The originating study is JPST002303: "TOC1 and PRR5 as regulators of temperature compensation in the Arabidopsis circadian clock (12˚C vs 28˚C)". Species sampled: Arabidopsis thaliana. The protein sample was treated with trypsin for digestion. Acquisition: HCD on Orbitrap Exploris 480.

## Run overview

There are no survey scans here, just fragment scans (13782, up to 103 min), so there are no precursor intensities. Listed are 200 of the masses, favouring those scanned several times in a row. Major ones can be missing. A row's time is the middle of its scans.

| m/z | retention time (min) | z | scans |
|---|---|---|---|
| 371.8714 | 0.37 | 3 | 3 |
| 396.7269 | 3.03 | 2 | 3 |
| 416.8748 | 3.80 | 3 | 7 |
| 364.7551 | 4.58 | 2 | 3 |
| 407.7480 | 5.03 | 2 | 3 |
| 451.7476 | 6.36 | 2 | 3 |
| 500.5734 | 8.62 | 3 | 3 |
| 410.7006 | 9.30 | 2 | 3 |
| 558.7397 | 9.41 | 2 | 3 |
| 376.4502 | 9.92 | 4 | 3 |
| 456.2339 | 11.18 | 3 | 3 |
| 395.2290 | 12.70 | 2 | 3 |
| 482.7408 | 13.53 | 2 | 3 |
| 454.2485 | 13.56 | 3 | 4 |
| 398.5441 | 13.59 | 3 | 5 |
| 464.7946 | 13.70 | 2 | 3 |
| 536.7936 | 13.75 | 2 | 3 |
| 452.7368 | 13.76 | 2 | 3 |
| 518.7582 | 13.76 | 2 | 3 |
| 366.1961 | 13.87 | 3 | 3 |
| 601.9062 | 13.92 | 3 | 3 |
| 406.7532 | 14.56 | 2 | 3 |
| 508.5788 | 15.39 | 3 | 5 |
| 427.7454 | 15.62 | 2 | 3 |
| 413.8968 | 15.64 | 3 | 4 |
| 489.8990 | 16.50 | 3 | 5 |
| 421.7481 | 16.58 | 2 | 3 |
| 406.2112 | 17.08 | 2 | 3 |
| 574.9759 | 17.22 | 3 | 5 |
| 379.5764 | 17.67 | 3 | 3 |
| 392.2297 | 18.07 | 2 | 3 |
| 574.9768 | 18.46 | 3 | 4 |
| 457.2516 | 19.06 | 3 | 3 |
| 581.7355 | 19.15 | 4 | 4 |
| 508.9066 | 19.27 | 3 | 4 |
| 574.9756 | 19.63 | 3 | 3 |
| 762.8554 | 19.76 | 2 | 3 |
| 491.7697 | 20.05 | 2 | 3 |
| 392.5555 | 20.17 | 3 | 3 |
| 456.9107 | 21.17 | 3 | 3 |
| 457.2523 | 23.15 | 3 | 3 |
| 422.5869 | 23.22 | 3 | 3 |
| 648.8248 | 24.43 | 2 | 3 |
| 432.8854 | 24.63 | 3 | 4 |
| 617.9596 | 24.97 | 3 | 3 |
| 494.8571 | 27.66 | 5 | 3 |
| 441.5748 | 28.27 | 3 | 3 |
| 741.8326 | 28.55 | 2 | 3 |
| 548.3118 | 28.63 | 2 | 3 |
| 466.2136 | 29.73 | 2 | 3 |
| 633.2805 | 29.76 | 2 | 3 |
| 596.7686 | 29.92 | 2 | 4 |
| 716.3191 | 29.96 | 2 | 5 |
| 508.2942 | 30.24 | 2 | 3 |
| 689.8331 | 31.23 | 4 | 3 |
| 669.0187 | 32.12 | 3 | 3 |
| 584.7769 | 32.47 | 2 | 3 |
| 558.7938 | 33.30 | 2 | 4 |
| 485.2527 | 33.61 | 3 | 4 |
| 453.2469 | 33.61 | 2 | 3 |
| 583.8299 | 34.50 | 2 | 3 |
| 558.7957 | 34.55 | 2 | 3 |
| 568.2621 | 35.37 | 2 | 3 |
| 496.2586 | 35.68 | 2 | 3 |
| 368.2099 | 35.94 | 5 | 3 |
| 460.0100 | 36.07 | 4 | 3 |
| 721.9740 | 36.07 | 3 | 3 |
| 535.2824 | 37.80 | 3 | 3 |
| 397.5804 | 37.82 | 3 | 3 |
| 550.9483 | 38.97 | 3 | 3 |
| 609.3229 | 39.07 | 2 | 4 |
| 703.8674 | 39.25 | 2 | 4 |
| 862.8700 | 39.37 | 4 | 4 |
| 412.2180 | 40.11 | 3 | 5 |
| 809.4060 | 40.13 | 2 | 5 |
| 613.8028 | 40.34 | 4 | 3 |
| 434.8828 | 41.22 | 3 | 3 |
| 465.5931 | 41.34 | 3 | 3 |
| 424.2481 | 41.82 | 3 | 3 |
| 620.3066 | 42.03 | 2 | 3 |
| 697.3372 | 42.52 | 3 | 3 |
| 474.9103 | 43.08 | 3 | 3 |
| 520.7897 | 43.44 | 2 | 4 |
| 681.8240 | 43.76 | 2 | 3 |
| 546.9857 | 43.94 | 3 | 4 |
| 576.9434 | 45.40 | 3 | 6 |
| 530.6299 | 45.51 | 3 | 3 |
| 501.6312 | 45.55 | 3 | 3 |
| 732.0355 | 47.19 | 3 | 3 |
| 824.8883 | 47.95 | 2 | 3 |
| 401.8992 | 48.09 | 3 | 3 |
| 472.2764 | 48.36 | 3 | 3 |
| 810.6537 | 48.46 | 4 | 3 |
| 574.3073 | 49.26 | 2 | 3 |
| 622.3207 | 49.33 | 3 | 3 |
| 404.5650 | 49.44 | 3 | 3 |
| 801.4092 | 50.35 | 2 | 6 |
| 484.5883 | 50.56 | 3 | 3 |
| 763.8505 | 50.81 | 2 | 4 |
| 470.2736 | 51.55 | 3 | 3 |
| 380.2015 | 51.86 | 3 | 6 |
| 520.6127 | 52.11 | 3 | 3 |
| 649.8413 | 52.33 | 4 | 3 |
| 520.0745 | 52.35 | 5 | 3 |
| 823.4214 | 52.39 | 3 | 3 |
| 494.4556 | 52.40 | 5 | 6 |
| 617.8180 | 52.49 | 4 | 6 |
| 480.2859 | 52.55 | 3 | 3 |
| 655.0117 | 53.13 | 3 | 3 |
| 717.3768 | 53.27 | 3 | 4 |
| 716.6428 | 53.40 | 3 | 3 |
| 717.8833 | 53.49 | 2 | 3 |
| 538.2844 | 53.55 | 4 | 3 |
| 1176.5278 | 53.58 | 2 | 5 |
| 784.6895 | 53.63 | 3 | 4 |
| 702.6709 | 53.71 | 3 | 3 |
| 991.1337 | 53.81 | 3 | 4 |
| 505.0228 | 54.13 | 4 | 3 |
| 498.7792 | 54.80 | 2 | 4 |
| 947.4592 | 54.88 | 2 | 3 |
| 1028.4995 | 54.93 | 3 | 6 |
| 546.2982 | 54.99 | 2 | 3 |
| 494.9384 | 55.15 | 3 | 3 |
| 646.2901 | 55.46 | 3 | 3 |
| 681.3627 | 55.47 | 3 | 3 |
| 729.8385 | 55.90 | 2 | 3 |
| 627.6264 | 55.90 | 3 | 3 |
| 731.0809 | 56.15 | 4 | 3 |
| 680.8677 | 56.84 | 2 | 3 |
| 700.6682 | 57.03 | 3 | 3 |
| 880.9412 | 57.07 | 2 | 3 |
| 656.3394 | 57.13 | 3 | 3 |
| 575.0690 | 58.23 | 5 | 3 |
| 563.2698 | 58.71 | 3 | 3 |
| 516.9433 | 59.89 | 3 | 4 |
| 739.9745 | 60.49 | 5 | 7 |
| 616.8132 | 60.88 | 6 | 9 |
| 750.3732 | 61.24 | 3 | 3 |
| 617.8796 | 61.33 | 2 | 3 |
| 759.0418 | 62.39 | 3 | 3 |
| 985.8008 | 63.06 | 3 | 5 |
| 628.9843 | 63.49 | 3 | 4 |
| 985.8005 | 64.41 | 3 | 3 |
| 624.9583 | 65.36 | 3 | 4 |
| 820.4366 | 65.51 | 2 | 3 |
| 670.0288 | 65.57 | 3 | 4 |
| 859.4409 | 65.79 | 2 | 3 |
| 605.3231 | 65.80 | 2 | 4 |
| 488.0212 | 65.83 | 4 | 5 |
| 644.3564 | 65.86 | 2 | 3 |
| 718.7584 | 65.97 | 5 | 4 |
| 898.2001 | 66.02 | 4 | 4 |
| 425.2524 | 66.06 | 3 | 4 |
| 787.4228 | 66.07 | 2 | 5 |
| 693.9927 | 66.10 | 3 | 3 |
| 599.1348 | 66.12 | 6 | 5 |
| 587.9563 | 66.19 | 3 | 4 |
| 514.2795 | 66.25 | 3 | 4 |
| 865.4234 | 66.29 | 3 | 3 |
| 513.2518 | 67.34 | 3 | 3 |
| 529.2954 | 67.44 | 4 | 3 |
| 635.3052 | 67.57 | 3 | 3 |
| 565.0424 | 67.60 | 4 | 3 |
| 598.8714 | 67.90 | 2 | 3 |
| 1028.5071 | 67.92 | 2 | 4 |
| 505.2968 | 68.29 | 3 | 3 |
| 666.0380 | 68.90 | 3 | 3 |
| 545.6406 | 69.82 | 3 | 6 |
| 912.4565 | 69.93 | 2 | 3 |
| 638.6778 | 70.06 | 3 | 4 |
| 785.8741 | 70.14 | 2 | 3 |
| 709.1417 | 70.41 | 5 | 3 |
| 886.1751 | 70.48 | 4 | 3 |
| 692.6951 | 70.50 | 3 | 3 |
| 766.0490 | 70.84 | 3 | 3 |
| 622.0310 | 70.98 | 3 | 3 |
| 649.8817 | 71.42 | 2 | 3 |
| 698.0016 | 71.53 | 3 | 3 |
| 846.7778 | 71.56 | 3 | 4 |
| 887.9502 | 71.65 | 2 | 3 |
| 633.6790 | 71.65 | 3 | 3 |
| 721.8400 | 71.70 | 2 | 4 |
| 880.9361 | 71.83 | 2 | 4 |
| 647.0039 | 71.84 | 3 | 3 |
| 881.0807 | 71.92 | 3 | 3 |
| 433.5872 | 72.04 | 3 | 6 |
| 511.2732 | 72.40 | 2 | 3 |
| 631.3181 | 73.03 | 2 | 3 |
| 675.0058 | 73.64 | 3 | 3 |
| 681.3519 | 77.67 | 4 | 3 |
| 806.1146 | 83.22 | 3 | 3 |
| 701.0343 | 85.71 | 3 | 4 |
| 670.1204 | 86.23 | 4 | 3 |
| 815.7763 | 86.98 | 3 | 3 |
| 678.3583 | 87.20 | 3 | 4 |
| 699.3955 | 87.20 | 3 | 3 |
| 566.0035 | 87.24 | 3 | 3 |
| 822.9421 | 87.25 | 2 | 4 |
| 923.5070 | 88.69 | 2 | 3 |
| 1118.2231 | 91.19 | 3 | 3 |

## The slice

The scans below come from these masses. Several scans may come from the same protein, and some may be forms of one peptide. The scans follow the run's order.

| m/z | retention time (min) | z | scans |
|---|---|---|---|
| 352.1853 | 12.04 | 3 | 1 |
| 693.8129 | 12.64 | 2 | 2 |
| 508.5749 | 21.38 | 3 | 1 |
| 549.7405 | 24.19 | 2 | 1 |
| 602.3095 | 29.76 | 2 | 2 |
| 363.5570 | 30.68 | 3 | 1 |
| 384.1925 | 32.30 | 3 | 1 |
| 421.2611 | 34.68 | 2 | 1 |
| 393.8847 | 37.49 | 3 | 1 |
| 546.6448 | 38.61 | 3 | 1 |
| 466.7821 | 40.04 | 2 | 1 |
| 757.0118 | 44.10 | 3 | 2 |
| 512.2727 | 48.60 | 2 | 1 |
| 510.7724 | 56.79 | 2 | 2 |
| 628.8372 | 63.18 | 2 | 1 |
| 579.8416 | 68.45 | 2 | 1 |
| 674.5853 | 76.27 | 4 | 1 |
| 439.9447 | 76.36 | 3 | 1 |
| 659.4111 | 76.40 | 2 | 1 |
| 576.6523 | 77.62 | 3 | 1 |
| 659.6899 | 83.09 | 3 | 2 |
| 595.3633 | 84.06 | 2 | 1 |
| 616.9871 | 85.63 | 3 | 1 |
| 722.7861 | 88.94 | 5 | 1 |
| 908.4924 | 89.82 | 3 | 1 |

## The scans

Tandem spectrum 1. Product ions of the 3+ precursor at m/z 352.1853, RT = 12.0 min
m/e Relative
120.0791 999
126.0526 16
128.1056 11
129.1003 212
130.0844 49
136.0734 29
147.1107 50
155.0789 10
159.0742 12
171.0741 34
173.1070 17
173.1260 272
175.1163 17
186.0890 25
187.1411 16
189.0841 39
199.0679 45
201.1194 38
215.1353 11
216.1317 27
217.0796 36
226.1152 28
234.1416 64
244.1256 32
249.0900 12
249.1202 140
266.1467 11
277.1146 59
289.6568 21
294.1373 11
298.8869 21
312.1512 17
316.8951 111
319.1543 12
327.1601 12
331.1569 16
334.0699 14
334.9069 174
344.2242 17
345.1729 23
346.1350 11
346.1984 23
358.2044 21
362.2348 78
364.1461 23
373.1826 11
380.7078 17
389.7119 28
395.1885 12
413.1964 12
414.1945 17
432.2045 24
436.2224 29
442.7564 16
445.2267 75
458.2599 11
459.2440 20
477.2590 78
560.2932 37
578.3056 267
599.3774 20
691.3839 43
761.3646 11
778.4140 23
Assigned peaks:
m/z 120.0791: imm F
m/z 129.1003: y1-H2O
m/z 130.0844: y1-NH3
m/z 147.1107: y1
m/z 173.1070: y3-NH3²⁺
m/z 173.1260: internal SL-CO
m/z 187.1411: internal LT-CO
m/z 189.0841: internal ES-CO
m/z 199.0679: internal ES-H2O
m/z 201.1194: internal SL
m/z 215.1353: internal LT
m/z 216.1317: y2-H2O
m/z 217.0796: internal ES
m/z 234.1416: y2
m/z 244.1256: internal DK
m/z 249.1202: a2
m/z 277.1146: b2
m/z 289.6568: y5²⁺
m/z 327.1601: internal TDK-H2O
m/z 331.1569: internal DKS
m/z 344.2242: y3-H2O
m/z 345.1729: internal TDK
m/z 346.1350: b3-H2O
m/z 346.1984: y6²⁺
m/z 362.2348: y3
m/z 364.1461: b3
m/z 380.7078: y7-H2O²⁺
m/z 389.7119: y7²⁺
m/z 432.2045: internal TDKS
m/z 445.2267: y8-H2O²⁺
m/z 477.2590: y4
m/z 560.2932: y5-H2O
m/z 578.3056: y5
m/z 691.3839: y6
m/z 778.4140: y7
Likeliest peptide: FESLTDKSK
Confidence: confident

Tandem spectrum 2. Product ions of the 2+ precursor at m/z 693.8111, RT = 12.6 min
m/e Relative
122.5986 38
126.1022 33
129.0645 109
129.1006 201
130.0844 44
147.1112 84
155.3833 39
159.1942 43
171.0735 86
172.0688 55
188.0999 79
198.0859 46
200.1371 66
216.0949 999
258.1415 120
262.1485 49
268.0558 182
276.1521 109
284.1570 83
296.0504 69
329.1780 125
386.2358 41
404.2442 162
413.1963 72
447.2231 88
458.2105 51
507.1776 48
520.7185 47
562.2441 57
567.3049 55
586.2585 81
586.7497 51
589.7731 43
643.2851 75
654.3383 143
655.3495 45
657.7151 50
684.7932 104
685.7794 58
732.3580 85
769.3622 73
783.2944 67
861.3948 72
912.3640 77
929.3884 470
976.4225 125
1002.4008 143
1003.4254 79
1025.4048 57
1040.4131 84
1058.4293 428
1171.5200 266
Assigned peaks:
m/z 129.1006: y1-H2O
m/z 130.0844: y1-NH3
m/z 147.1112: y1
m/z 188.0999: a2
m/z 198.0859: b2-H2O
m/z 216.0949: b2
m/z 258.1415: y2-H2O
m/z 276.1521: y2
m/z 329.1780: b3
m/z 386.2358: y3-H2O
m/z 404.2442: y3
m/z 520.7185: y8-H2O²⁺
m/z 567.3049: y4
m/z 586.2585: y9²⁺
m/z 643.2851: y10²⁺
m/z 654.3383: y5
m/z 684.7932: precursor-H2O²⁺
m/z 769.3622: y6
m/z 912.3640: y7-NH3
m/z 929.3884: y7
m/z 1040.4131: y8-H2O
m/z 1058.4293: y8
m/z 1171.5200: y9
Likeliest peptide: TNLEC(cam)DSYKEK
Confidence: confident

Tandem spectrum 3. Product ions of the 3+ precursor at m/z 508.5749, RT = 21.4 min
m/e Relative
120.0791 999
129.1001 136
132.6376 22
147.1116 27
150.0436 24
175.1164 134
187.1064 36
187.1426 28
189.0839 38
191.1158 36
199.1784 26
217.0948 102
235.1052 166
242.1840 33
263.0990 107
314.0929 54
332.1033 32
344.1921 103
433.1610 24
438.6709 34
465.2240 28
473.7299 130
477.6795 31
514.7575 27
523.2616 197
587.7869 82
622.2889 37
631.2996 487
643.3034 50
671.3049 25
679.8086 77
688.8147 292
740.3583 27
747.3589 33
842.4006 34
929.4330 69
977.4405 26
Assigned peaks:
m/z 120.0791: imm F
m/z 175.1164: y1
m/z 187.1064: internal VS
m/z 235.1052: a2
m/z 263.0990: b2
m/z 314.0929: internal DSE-H2O
m/z 332.1033: internal DSE
m/z 344.1921: y5²⁺
m/z 465.2240: y8-NH3²⁺
m/z 473.7299: y8²⁺
m/z 514.7575: y9-NH3²⁺
m/z 523.2616: y9²⁺
m/z 587.7869: y10²⁺
m/z 622.2889: y11-H2O²⁺
m/z 631.2996: y11²⁺
m/z 679.8086: y12-H2O²⁺
m/z 688.8147: y12²⁺
m/z 842.4006: y7-NH3
m/z 929.4330: y8-NH3
Likeliest peptide: FDSEVSGDREVQR
Confidence: confident

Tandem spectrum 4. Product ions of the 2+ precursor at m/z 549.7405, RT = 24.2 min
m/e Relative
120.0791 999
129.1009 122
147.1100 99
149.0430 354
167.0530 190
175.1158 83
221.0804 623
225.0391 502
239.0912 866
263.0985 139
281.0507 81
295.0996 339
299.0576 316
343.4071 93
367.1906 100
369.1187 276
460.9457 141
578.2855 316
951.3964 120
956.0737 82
Assigned peaks:
m/z 120.0791: imm F
m/z 129.1009: y1-H2O
m/z 147.1100: y1
m/z 263.0985: b2
m/z 367.1906: y3
m/z 578.2855: y5
m/z 951.3964: y8
Likeliest peptide: FDEEPNYGK
Confidence: confident

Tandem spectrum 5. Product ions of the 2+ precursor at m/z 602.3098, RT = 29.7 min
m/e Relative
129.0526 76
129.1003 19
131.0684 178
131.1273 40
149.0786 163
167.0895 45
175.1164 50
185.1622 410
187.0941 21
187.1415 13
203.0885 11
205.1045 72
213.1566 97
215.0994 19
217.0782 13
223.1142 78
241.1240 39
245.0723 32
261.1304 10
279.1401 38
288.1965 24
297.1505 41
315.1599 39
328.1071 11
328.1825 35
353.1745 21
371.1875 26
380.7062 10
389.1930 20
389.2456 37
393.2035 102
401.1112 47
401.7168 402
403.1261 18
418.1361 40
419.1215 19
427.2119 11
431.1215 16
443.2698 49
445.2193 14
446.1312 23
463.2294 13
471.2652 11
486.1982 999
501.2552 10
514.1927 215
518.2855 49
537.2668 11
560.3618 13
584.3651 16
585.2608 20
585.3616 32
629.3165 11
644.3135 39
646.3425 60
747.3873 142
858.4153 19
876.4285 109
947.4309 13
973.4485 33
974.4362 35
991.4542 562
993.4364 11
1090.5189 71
Assigned peaks:
m/z 175.1164: y1
m/z 185.1622: a2
m/z 213.1566: b2
m/z 288.1965: y2
m/z 315.1599: y5-NH3²⁺
m/z 328.1825: b3
m/z 389.2456: y3
m/z 501.2552: y4-NH3
m/z 518.2855: y4
m/z 629.3165: y5-NH3
m/z 646.3425: y5
m/z 747.3873: y6
m/z 858.4153: y7-H2O
m/z 876.4285: y7
m/z 973.4485: y8-H2O
m/z 974.4362: y8-NH3
m/z 991.4542: y8
m/z 1090.5189: y9
Likeliest peptide: LVDETQETLR
Confidence: probable

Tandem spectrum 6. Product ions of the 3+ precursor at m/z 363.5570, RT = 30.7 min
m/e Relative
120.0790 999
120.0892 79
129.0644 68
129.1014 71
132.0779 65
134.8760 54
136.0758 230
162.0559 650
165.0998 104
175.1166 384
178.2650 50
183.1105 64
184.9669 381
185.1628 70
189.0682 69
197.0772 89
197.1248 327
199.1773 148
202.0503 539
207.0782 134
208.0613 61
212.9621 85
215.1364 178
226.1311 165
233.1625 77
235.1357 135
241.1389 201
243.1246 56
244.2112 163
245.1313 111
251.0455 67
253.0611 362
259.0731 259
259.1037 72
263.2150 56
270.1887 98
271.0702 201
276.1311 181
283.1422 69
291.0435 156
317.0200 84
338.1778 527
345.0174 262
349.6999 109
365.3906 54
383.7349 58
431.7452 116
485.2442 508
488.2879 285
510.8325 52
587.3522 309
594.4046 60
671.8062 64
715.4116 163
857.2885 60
Assigned peaks:
m/z 120.0790: imm F
m/z 175.1166: y1
m/z 199.1773: a2
m/z 349.6999: y6-NH3²⁺
m/z 431.7452: y7²⁺
m/z 488.2879: y4
m/z 587.3522: y5
m/z 715.4116: y6
Likeliest peptide: IIFQVGQKR
Confidence: confident

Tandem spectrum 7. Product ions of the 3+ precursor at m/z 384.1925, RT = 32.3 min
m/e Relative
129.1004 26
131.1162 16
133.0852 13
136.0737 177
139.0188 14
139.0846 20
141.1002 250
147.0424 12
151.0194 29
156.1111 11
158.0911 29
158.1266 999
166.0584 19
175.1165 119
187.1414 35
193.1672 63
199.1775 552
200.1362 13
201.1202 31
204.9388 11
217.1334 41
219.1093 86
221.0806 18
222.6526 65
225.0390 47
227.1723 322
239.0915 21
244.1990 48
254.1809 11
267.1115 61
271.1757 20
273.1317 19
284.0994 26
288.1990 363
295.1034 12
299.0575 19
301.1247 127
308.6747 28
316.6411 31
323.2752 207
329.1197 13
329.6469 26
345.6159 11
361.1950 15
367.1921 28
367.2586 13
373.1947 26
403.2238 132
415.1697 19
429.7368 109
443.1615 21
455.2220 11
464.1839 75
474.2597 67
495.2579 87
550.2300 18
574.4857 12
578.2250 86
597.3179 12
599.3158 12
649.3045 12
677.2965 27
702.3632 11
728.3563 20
Assigned peaks:
m/z 136.0737: imm Y
m/z 158.0911: y1-NH3
m/z 175.1165: y1
m/z 271.1757: y2-NH3
m/z 273.1317: a2
m/z 288.1990: y2
m/z 301.1247: b2
m/z 403.2238: y3
m/z 464.1839: b3
m/z 474.2597: y4
m/z 550.2300: a4
m/z 578.2250: b4
m/z 677.2965: b5
Likeliest peptide: YHYNVADIR
Confidence: possible
Alternative assignments: YHYNVADLR - possible
I/L variants: identical fragment masses.

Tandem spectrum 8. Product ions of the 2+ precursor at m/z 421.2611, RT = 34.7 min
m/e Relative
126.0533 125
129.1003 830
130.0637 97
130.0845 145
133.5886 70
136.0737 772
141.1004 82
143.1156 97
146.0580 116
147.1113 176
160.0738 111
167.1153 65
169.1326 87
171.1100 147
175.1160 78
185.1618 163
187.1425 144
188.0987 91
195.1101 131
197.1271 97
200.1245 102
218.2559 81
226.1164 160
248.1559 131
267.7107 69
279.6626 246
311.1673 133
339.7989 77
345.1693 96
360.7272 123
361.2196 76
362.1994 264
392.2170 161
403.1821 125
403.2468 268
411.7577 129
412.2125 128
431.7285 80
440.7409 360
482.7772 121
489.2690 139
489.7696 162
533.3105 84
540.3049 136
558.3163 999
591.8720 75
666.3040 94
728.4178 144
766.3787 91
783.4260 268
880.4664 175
Assigned peaks:
m/z 129.1003: y1-H2O
m/z 130.0845: y1-NH3
m/z 143.1156: a2
m/z 147.1113: y1
m/z 171.1100: b2
m/z 248.1559: y2
m/z 279.6626: y5²⁺
m/z 311.1673: internal PVN
m/z 345.1693: y3-NH3
m/z 362.1994: y3
m/z 412.2125: internal PVNT
m/z 540.3049: y5-H2O
m/z 558.3163: y5
m/z 728.4178: y7
Likeliest peptide: LGIPVNTK
Confidence: confident

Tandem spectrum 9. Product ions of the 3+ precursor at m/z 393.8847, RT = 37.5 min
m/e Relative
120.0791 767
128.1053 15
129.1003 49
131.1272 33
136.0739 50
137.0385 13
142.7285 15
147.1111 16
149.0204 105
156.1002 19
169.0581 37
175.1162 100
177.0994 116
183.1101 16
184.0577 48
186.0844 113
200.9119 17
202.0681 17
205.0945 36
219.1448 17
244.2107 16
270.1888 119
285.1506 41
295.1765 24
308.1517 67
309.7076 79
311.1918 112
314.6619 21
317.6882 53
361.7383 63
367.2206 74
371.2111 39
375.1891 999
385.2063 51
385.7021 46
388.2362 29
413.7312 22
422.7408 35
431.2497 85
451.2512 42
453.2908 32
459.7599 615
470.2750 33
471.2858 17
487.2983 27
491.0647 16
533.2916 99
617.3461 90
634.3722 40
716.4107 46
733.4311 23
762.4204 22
Assigned peaks:
m/z 120.0791: imm F
m/z 175.1162: y1
m/z 177.0994: internal GF-CO
m/z 186.0844: internal GQ
m/z 205.0945: internal GF
m/z 285.1506: internal GQV
m/z 317.6882: y5²⁺
m/z 367.2206: y6²⁺
m/z 371.2111: y3-NH3
m/z 388.2362: y3
m/z 422.7408: y7-NH3²⁺
m/z 431.2497: y7²⁺
m/z 451.2512: y8-NH3²⁺
m/z 459.7599: y8²⁺
m/z 470.2750: y4-NH3
m/z 487.2983: y4
m/z 533.2916: y9²⁺
m/z 617.3461: y5-NH3
m/z 634.3722: y5
m/z 716.4107: y6-NH3
m/z 733.4311: y6
Likeliest peptide: GGFGQVFVGRR
Confidence: confident

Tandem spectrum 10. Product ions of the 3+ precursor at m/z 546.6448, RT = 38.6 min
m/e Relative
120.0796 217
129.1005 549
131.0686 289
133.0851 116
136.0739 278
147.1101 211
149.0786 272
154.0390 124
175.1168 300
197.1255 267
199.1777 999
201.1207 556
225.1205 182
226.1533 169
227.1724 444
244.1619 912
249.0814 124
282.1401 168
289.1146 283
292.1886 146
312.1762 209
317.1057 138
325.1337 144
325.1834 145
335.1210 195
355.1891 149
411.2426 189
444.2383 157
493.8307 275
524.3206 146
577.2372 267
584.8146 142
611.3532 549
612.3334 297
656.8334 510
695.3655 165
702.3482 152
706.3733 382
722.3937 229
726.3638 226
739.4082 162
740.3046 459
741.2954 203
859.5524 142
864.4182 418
Assigned peaks:
m/z 129.1005: y1-H2O
m/z 147.1101: y1
m/z 199.1777: a2
m/z 226.1533: y2-H2O
m/z 227.1724: b2
m/z 244.1619: y2
m/z 355.1891: y3-H2O
m/z 444.2383: y4
m/z 584.8146: y11²⁺
m/z 612.3334: y6
m/z 656.8334: y13²⁺
m/z 706.3733: y14²⁺
m/z 726.3638: y7
Likeliest peptide: LLVGSSNLKNPAAEPK
Confidence: confident

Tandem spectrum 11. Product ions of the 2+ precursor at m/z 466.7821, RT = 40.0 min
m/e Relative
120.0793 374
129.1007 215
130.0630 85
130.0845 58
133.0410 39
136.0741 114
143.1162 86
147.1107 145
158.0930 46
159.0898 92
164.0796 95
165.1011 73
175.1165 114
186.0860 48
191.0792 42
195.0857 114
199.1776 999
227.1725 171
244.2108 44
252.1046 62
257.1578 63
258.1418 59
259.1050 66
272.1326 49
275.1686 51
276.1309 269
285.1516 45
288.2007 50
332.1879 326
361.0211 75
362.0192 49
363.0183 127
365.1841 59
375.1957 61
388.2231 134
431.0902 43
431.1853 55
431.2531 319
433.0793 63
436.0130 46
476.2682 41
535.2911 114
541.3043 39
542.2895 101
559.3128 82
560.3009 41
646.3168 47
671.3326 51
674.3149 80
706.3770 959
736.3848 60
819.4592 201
Compared with scan 6, the neutral mass is about 156.10 Da lighter. Shifted by that mass: scan 6's y4 to 332.1879 (y3 here), y5 to 431.2531 (y4 here), y6 to 559.3128 (y5 here).
Assigned peaks:
m/z 120.0793: imm F
m/z 129.1007: y1-H2O
m/z 130.0845: y1-NH3
m/z 147.1107: y1
m/z 186.0860: internal GQ
m/z 199.1776: a2
m/z 227.1725: b2
m/z 257.1578: y2-H2O
m/z 258.1418: y2-NH3
m/z 275.1686: y2
m/z 276.1309: internal FQ
m/z 285.1516: internal QVG
m/z 332.1879: y3
m/z 375.1957: internal FQV
m/z 431.2531: y4
m/z 542.2895: y5-NH3
m/z 559.3128: y5
m/z 706.3770: y6
m/z 819.4592: y7
Likeliest peptide: IIFQVGQK
Confidence: confident

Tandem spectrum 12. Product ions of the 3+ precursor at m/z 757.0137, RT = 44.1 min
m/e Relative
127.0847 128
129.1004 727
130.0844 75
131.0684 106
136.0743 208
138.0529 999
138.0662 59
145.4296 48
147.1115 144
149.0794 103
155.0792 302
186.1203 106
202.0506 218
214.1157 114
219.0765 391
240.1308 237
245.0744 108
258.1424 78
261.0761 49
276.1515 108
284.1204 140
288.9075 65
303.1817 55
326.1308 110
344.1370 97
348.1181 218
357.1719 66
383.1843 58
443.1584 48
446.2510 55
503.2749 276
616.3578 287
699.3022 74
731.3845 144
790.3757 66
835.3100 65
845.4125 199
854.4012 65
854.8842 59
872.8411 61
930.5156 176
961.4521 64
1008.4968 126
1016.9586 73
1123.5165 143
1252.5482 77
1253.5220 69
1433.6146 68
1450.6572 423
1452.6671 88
Assigned peaks:
m/z 129.1004: y1-H2O
m/z 130.0844: y1-NH3
m/z 136.0743: imm Y
m/z 147.1115: y1
m/z 155.0792: b2-CH4SO
m/z 186.1203: y3-H2O²⁺
m/z 219.0765: b2
m/z 245.0744: internal DE
m/z 258.1424: y2-H2O
m/z 276.1515: y2
m/z 284.1204: b3-CH4SO
m/z 348.1181: b3
m/z 357.1719: internal GGLE
m/z 446.2510: y4
m/z 503.2749: y5
m/z 616.3578: y6
m/z 731.3845: y7
m/z 845.4125: y8
m/z 854.4012: y15²⁺
m/z 961.4521: y17²⁺
m/z 1008.4968: y9
m/z 1016.9586: y18-H2O²⁺
m/z 1123.5165: y10
m/z 1252.5482: y11
m/z 1433.6146: y13-NH3
m/z 1450.6572: y13
Likeliest peptide: AM(ox)EVDEKPTEDYNDIGGLEK
Confidence: confident

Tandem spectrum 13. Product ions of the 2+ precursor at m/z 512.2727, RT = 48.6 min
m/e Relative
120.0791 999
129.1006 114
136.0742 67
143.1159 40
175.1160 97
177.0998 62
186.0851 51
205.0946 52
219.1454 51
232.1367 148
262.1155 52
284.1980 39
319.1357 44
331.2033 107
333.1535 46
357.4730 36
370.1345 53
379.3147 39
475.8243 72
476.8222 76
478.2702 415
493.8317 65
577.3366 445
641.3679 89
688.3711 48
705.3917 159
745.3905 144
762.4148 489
Compared with scan 9, this peptide measures about 156.10 Da lighter. Recurring here: that scan's y1. Shifted by that mass: that scan's y3 to 232.1367 (y2 here), y4 to 331.2033 (y3 here), y5 to 478.2702 (y4 here), y6 to 577.3366 (y5 here).
Assigned peaks:
m/z 120.0791: imm F
m/z 175.1160: y1
m/z 177.0998: internal GF-CO
m/z 186.0851: internal GQ
m/z 205.0946: internal GF
m/z 232.1367: y2
m/z 262.1155: b3
m/z 319.1357: b4
m/z 331.2033: y3
m/z 333.1535: internal FGQ
m/z 478.2702: y4
m/z 577.3366: y5
m/z 688.3711: y6-NH3
m/z 705.3917: y6
m/z 745.3905: y7-NH3
m/z 762.4148: y7
Likeliest peptide: GGFGQVFVGR
Confidence: confident

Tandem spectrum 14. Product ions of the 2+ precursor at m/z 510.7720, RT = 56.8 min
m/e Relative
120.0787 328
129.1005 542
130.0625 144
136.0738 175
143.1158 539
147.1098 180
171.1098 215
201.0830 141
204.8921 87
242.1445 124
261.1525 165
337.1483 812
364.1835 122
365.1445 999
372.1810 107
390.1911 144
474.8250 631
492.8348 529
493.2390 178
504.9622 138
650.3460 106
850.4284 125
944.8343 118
Assigned peaks:
m/z 120.0787: imm F
m/z 129.1005: y1-H2O
m/z 143.1158: a2
m/z 147.1098: y1
m/z 171.1098: b2
m/z 242.1445: b3
m/z 261.1525: y2
m/z 372.1810: y3-H2O
m/z 390.1911: y3
m/z 650.3460: y5
m/z 850.4284: y7
Likeliest peptide: GLAEFLENK
Confidence: confident

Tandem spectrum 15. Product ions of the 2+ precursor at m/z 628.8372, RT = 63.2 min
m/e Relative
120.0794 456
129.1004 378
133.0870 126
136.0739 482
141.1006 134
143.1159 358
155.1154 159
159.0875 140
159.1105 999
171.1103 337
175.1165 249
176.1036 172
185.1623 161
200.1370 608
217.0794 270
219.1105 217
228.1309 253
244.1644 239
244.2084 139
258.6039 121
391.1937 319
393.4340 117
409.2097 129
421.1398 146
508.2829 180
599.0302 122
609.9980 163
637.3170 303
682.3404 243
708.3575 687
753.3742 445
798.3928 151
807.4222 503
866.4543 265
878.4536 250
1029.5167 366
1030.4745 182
Assigned peaks:
m/z 136.0739: imm Y
m/z 175.1165: y1
m/z 200.1370: a2
m/z 228.1309: b2
m/z 391.1937: b3
m/z 682.3404: y6
m/z 753.3742: y7
m/z 866.4543: y8
m/z 1029.5167: y9
Likeliest peptide: NLYLASLSYGR
Confidence: confident

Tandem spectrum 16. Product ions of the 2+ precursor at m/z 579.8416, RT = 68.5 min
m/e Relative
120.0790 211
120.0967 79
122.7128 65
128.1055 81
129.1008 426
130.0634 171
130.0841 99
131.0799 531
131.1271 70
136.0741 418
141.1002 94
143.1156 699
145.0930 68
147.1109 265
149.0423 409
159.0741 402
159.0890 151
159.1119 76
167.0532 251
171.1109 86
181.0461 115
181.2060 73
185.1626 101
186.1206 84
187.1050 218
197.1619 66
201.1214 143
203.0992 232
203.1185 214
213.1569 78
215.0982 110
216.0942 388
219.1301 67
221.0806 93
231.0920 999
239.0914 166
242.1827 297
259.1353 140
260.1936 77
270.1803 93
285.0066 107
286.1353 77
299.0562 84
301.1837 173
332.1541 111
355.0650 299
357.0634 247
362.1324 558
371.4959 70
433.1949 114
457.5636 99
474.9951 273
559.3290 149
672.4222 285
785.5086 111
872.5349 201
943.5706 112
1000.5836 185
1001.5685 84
Assigned peaks:
m/z 129.1008: y1-H2O
m/z 130.0841: y1-NH3
m/z 131.0799: a2
m/z 147.1109: y1
m/z 159.0741: b2
m/z 216.0942: b3
m/z 242.1827: y2-H2O
m/z 260.1936: y2
m/z 672.4222: y6
m/z 785.5086: y7
m/z 872.5349: y8
m/z 943.5706: y9
m/z 1000.5836: y10
Likeliest peptide: SAGASILEVALK
Confidence: confident

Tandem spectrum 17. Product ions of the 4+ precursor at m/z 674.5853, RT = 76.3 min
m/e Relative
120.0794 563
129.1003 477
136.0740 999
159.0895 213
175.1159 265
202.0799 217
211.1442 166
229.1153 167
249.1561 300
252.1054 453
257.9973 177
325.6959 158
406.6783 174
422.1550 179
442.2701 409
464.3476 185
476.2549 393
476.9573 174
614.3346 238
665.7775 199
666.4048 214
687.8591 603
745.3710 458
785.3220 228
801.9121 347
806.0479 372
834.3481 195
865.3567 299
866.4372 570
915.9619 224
Assigned peaks:
m/z 120.0794: imm F
m/z 136.0740: imm Y
m/z 175.1159: y1
m/z 202.0799: b2
m/z 229.1153: internal VE
m/z 422.1550: b4
m/z 476.2549: y8²⁺
m/z 614.3346: y10²⁺
m/z 687.8591: y11²⁺
m/z 745.3710: y12²⁺
m/z 801.9121: y13²⁺
m/z 865.3567: b8
m/z 866.4372: y14²⁺
m/z 915.9619: y15²⁺
Likeliest peptide: NSGYSEQVVELDFLYPSEGIHRR
Confidence: probable

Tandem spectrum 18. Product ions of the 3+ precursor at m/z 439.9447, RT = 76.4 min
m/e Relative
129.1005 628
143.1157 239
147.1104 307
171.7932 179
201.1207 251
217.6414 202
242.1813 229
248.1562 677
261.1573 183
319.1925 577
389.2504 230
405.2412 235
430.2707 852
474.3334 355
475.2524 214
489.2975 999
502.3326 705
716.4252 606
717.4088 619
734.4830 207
Assigned peaks:
m/z 129.1005: y1-H2O
m/z 147.1104: y1
m/z 242.1813: b2
m/z 248.1562: y2
m/z 261.1573: internal LF
m/z 319.1925: y3
m/z 389.2504: b3
m/z 475.2524: internal FLVD
m/z 489.2975: y5
m/z 502.3326: b4
m/z 716.4252: b6
m/z 717.4088: y7
Likeliest peptide: KLFLVDLGLATK
Confidence: confident

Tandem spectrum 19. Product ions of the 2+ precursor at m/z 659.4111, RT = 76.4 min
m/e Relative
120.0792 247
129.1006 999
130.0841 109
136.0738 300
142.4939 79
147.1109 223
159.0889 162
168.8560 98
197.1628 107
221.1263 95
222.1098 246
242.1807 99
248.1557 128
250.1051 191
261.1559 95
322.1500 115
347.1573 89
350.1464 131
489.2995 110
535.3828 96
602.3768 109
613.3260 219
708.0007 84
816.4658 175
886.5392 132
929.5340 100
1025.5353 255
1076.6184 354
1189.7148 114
The same neutral mass as scan 18, at another charge and at about the same time. Shared peaks include that scan's b2, y1, y2 and y5.
Assigned peaks:
m/z 120.0792: imm F
m/z 129.1006: y1-H2O
m/z 130.0841: y1-NH3
m/z 147.1109: y1
m/z 242.1807: b2
m/z 248.1557: y2
m/z 489.2995: y5
m/z 602.3768: y6
m/z 816.4658: y8
m/z 886.5392: b8
m/z 1076.6184: y10
m/z 1189.7148: y11
Likeliest peptide: KLFLVDLGLATK
Confidence: confident

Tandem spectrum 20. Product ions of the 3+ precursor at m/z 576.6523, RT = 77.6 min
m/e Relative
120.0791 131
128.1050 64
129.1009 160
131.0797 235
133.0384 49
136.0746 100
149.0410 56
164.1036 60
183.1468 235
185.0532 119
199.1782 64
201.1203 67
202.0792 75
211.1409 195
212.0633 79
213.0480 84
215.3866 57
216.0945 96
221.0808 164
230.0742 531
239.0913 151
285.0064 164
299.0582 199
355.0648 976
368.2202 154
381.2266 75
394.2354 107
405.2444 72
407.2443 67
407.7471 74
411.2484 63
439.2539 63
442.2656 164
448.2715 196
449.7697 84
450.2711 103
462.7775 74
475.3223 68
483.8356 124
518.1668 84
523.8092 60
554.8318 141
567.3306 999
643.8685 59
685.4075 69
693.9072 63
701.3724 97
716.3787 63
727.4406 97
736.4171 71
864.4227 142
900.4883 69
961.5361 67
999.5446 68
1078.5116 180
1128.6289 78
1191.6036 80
Assigned peaks:
m/z 120.0791: imm F
m/z 131.0797: a2
m/z 216.0945: b3
m/z 716.3787: y5
m/z 900.4883: y7
m/z 1128.6289: y9
Likeliest peptide: SAGASILEVALKFEHR
Confidence: probable

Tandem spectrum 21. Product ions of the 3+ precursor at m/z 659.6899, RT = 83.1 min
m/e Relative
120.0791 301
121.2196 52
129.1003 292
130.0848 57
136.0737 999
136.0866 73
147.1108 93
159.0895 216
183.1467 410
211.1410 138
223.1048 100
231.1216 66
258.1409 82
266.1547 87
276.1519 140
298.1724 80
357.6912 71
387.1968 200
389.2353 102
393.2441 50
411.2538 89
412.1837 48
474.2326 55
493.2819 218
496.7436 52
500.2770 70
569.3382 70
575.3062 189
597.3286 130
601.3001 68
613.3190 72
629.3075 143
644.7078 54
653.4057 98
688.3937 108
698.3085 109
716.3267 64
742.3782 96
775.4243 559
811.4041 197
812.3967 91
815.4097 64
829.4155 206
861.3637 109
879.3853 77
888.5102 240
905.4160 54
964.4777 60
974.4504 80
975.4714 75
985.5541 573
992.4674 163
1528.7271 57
Assigned peaks:
m/z 120.0791: imm F
m/z 129.1003: y1-H2O
m/z 130.0848: y1-NH3
m/z 136.0737: imm Y
m/z 147.1108: y1
m/z 159.0895: imm W
m/z 183.1467: internal PI-CO
m/z 211.1410: internal PI
m/z 258.1409: y2-H2O
m/z 266.1547: b2
m/z 276.1519: y2
m/z 298.1724: internal PIS
m/z 387.1968: internal SLW
m/z 389.2353: y3
m/z 411.2538: internal PISL
m/z 493.2819: y8²⁺
m/z 496.7436: b8²⁺
m/z 500.2770: internal ISLW
m/z 575.3062: y4
m/z 597.3286: internal PISLW
m/z 688.3937: y5
m/z 742.3782: b6
m/z 775.4243: y6
m/z 811.4041: b7-H2O
m/z 829.4155: b7
m/z 888.5102: y7
m/z 964.4777: a8
m/z 974.4504: b8-H2O
m/z 985.5541: y8
m/z 992.4674: b8
Likeliest peptide: KHSEFISYPISLWIEK
Confidence: confident

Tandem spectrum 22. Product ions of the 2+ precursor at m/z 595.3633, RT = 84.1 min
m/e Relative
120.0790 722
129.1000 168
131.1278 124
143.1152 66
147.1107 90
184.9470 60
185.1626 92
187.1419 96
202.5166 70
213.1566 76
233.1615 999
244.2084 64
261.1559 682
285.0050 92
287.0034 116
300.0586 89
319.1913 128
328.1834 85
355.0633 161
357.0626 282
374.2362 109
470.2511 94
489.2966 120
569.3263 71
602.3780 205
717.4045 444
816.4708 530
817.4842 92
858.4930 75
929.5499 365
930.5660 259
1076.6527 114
Relative to scan 19, this peptide measures about 128.10 Da lighter. The peaks in common include scan 19's y1, y5, y6 and y8.
Assigned peaks:
m/z 120.0790: imm F
m/z 129.1000: y1-H2O
m/z 147.1107: y1
m/z 185.1626: internal LV-CO
m/z 213.1566: internal LV
m/z 233.1615: a2
m/z 261.1559: b2
m/z 319.1913: y3
m/z 328.1834: internal LVD
m/z 374.2362: b3
m/z 489.2966: y5
m/z 602.3780: y6
m/z 717.4045: y7
m/z 816.4708: y8
m/z 929.5499: y9
Likeliest peptide: LFLVDLGLATK
Confidence: confident

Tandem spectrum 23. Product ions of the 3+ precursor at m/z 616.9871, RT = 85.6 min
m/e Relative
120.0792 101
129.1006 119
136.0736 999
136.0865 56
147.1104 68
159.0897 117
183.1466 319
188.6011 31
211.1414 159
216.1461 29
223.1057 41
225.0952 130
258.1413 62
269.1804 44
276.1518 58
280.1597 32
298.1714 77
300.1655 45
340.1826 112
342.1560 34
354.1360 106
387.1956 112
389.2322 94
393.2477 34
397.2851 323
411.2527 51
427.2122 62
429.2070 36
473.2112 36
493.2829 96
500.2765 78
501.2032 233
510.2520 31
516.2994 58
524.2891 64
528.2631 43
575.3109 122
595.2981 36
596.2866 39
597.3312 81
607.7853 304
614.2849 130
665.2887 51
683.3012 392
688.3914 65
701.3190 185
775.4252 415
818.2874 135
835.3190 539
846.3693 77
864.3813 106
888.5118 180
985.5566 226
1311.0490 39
Compared with scan 21, the neutral mass is about 128.11 Da lighter. Shared peaks include that scan's y2, y3, y4, y5, y6, y7, y8 and y8²⁺. Moved by the same mass: scan 21's b6 to 614.2849 (b5 here), b7 to 701.3190 (b6 here).
Assigned peaks:
m/z 120.0792: imm F
m/z 129.1006: y1-H2O
m/z 136.0736: imm Y
m/z 147.1104: y1
m/z 159.0897: imm W
m/z 183.1466: internal PI-CO
m/z 211.1414: internal PI
m/z 225.0952: b2
m/z 258.1413: y2-H2O
m/z 276.1518: y2
m/z 280.1597: internal PIS-H2O
m/z 298.1714: internal PIS
m/z 300.1655: internal LW
m/z 342.1560: b6-H2O²⁺
m/z 354.1360: b3
m/z 387.1956: internal SLW
m/z 389.2322: y3
m/z 411.2527: internal PISL
m/z 429.2070: internal WIE
m/z 473.2112: a4
m/z 493.2829: y8²⁺
m/z 500.2765: internal ISLW
m/z 501.2032: b4
m/z 575.3109: y4
m/z 597.3312: internal PISLW
m/z 614.2849: b5
m/z 683.3012: b6-H2O
m/z 688.3914: y5
m/z 701.3190: b6
m/z 775.4252: y6
m/z 846.3693: b7-H2O
m/z 864.3813: b7
m/z 888.5118: y7
m/z 985.5566: y8
Likeliest peptide: HSEFISYPISLWIEK
Confidence: confident

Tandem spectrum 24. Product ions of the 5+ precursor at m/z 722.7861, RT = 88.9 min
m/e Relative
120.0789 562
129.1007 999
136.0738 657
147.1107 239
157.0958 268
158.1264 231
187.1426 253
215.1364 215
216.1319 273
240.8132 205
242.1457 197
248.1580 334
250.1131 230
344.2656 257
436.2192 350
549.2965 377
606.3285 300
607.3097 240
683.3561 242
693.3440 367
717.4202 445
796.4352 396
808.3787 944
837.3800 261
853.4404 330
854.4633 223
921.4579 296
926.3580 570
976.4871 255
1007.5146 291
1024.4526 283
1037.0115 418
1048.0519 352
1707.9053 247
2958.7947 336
Assigned peaks:
m/z 120.0789: imm F
m/z 129.1007: y1-H2O
m/z 147.1107: y1
m/z 216.1319: b2
m/z 248.1580: y2
m/z 436.2192: y4
m/z 549.2965: y5
m/z 606.3285: y6
m/z 683.3561: b12²⁺
m/z 693.3440: y7
m/z 796.4352: b14²⁺
m/z 808.3787: y8
m/z 921.4579: y9
Likeliest peptide: SKLDGQPELFIHIIPDKTNNTLTIIDSGIGMTK
Confidence: probable

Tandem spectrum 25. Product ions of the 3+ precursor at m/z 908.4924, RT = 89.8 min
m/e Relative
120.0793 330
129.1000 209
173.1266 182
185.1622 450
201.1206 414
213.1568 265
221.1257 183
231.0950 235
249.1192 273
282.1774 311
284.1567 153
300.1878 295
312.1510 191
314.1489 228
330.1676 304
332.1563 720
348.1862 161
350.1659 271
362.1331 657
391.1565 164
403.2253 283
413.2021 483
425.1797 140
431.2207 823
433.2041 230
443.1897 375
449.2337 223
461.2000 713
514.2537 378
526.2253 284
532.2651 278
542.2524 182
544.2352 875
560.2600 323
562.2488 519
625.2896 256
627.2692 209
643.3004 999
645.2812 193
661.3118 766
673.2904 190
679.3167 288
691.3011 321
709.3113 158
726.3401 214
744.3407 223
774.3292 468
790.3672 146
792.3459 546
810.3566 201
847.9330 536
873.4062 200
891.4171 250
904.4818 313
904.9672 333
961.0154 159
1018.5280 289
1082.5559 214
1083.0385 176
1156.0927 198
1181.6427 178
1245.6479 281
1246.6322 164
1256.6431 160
Assigned peaks:
m/z 120.0793: imm F
m/z 129.1000: y1-H2O
m/z 185.1622: a2
m/z 213.1568: b2
m/z 282.1774: b3-H2O
m/z 300.1878: b3
m/z 348.1862: internal SLF
m/z 391.1565: internal FQD
m/z 403.2253: y4
m/z 514.2537: y5-H2O
m/z 532.2651: y5
m/z 847.9330: y16²⁺
m/z 904.4818: y17²⁺
m/z 961.0154: y18²⁺
m/z 1018.5280: y19²⁺
m/z 1082.5559: y20²⁺
m/z 1156.0927: y21²⁺
Likeliest peptide: LVSLFQDLLGENPAIRPINTEGAQK
Confidence: probable

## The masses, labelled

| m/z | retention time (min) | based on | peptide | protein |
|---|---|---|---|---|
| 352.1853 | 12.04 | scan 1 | FESLTDKSK | HSP90-2 (or a close relative) |
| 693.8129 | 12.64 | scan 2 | TNLEC(cam)DSYKEK | RPT5A |
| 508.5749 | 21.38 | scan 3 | FDSEVSGDREVQR | RPT5A (or a close relative) |
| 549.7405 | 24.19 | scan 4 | FDEEPNYGK | non-specific serine/threonine protein kinase (A0A7G2EPX0) |
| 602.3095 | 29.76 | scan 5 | LVDETQETLR | non-specific serine/threonine protein kinase (A0A7G2EPX0) |
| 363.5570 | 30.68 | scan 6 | IIFQVGQKR | non-specific serine/threonine protein kinase (A0A7G2EPX0) |
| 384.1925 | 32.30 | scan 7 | YHYNVADIR (I or L uncertain) | non-specific serine/threonine protein kinase (A0A7G2EPX0) |
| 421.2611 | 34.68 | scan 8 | LGIPVNTK | At1g43910 |
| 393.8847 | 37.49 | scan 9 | GGFGQVFVGRR | non-specific serine/threonine protein kinase (A0A7G2EPX0) |
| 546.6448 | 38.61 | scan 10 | LLVGSSNLKNPAAEPK | At1g43910 |
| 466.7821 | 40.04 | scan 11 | IIFQVGQK | non-specific serine/threonine protein kinase (A0A7G2EPX0) |
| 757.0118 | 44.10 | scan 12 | AM(ox)EVDEKPTEDYNDIGGLEK | RPT5A (or a close relative) |
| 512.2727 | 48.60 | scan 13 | GGFGQVFVGR | non-specific serine/threonine protein kinase (A0A7G2EPX0) |
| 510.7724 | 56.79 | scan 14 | GLAEFLENK | At1g43910 |
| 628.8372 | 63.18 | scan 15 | NLYLASLSYGR | non-specific serine/threonine protein kinase (A0A7G2EPX0) |
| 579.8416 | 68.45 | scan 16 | SAGASILEVALK | non-specific serine/threonine protein kinase (A0A7G2EPX0) |
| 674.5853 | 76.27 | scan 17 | NSGYSEQVVELDFLYPSEGIHRR | non-specific serine/threonine protein kinase (A0A7G2EPX0) |
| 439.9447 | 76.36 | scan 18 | KLFLVDLGLATK | non-specific serine/threonine protein kinase (A0A7G2EPX0) |
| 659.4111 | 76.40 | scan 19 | KLFLVDLGLATK | non-specific serine/threonine protein kinase (A0A7G2EPX0) |
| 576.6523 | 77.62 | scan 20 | SAGASILEVALKFEHR | non-specific serine/threonine protein kinase (A0A7G2EPX0) |
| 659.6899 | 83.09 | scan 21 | KHSEFISYPISLWIEK | HSP90-2 (or a close relative) |
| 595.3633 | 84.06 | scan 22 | LFLVDLGLATK | non-specific serine/threonine protein kinase (A0A7G2EPX0) |
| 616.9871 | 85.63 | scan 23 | HSEFISYPISLWIEK | HSP90-2 (or a close relative) |
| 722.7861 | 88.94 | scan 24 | SKLDGQPELFIHIIPDKTNNTLTIIDSGIGMTK | HSP90-2 (or a close relative) |
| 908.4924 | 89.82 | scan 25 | LVSLFQDLLGENPAIRPINTEGAQK | non-specific serine/threonine protein kinase (A0A7G2EPX0) |

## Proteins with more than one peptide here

- Scans 1, 21, 23 and 24: 4 peptides of Heat shock protein 90-2 (HSP90-2, P55737). These scans cover residues 48-87 and 197-212 of its 699 residues. Each could also come from a close relative.
- Scans 2, 3 and 12: 3 peptides of 26S proteasome regulatory subunit 6A homolog A (RPT5A, Q9SEI2). These scans cover residues 46-56, 159-178 and 281-293 of its 424 residues. 2 of the peptides could also come from a close relative.
- Scans 4, 5, 6, 7, 9, 11, 13, 15, 16, 17, 18, 19, 20, 22 and 25: 14 peptides of non-specific serine/threonine protein kinase (AT9943_LOCUS10940, A0A7G2EPX0). These scans cover residues 318-328, 336-351, 457-468, 571-613, 653-661, 787-809, 837-846 and 862-872 of its 875 residues.
- Scans 8, 10 and 14: 3 peptides of AAA-ATPase At1g43910 (At1g43910, Q9LP11). These scans cover residues 95-118 and 441-449 of its 475 residues.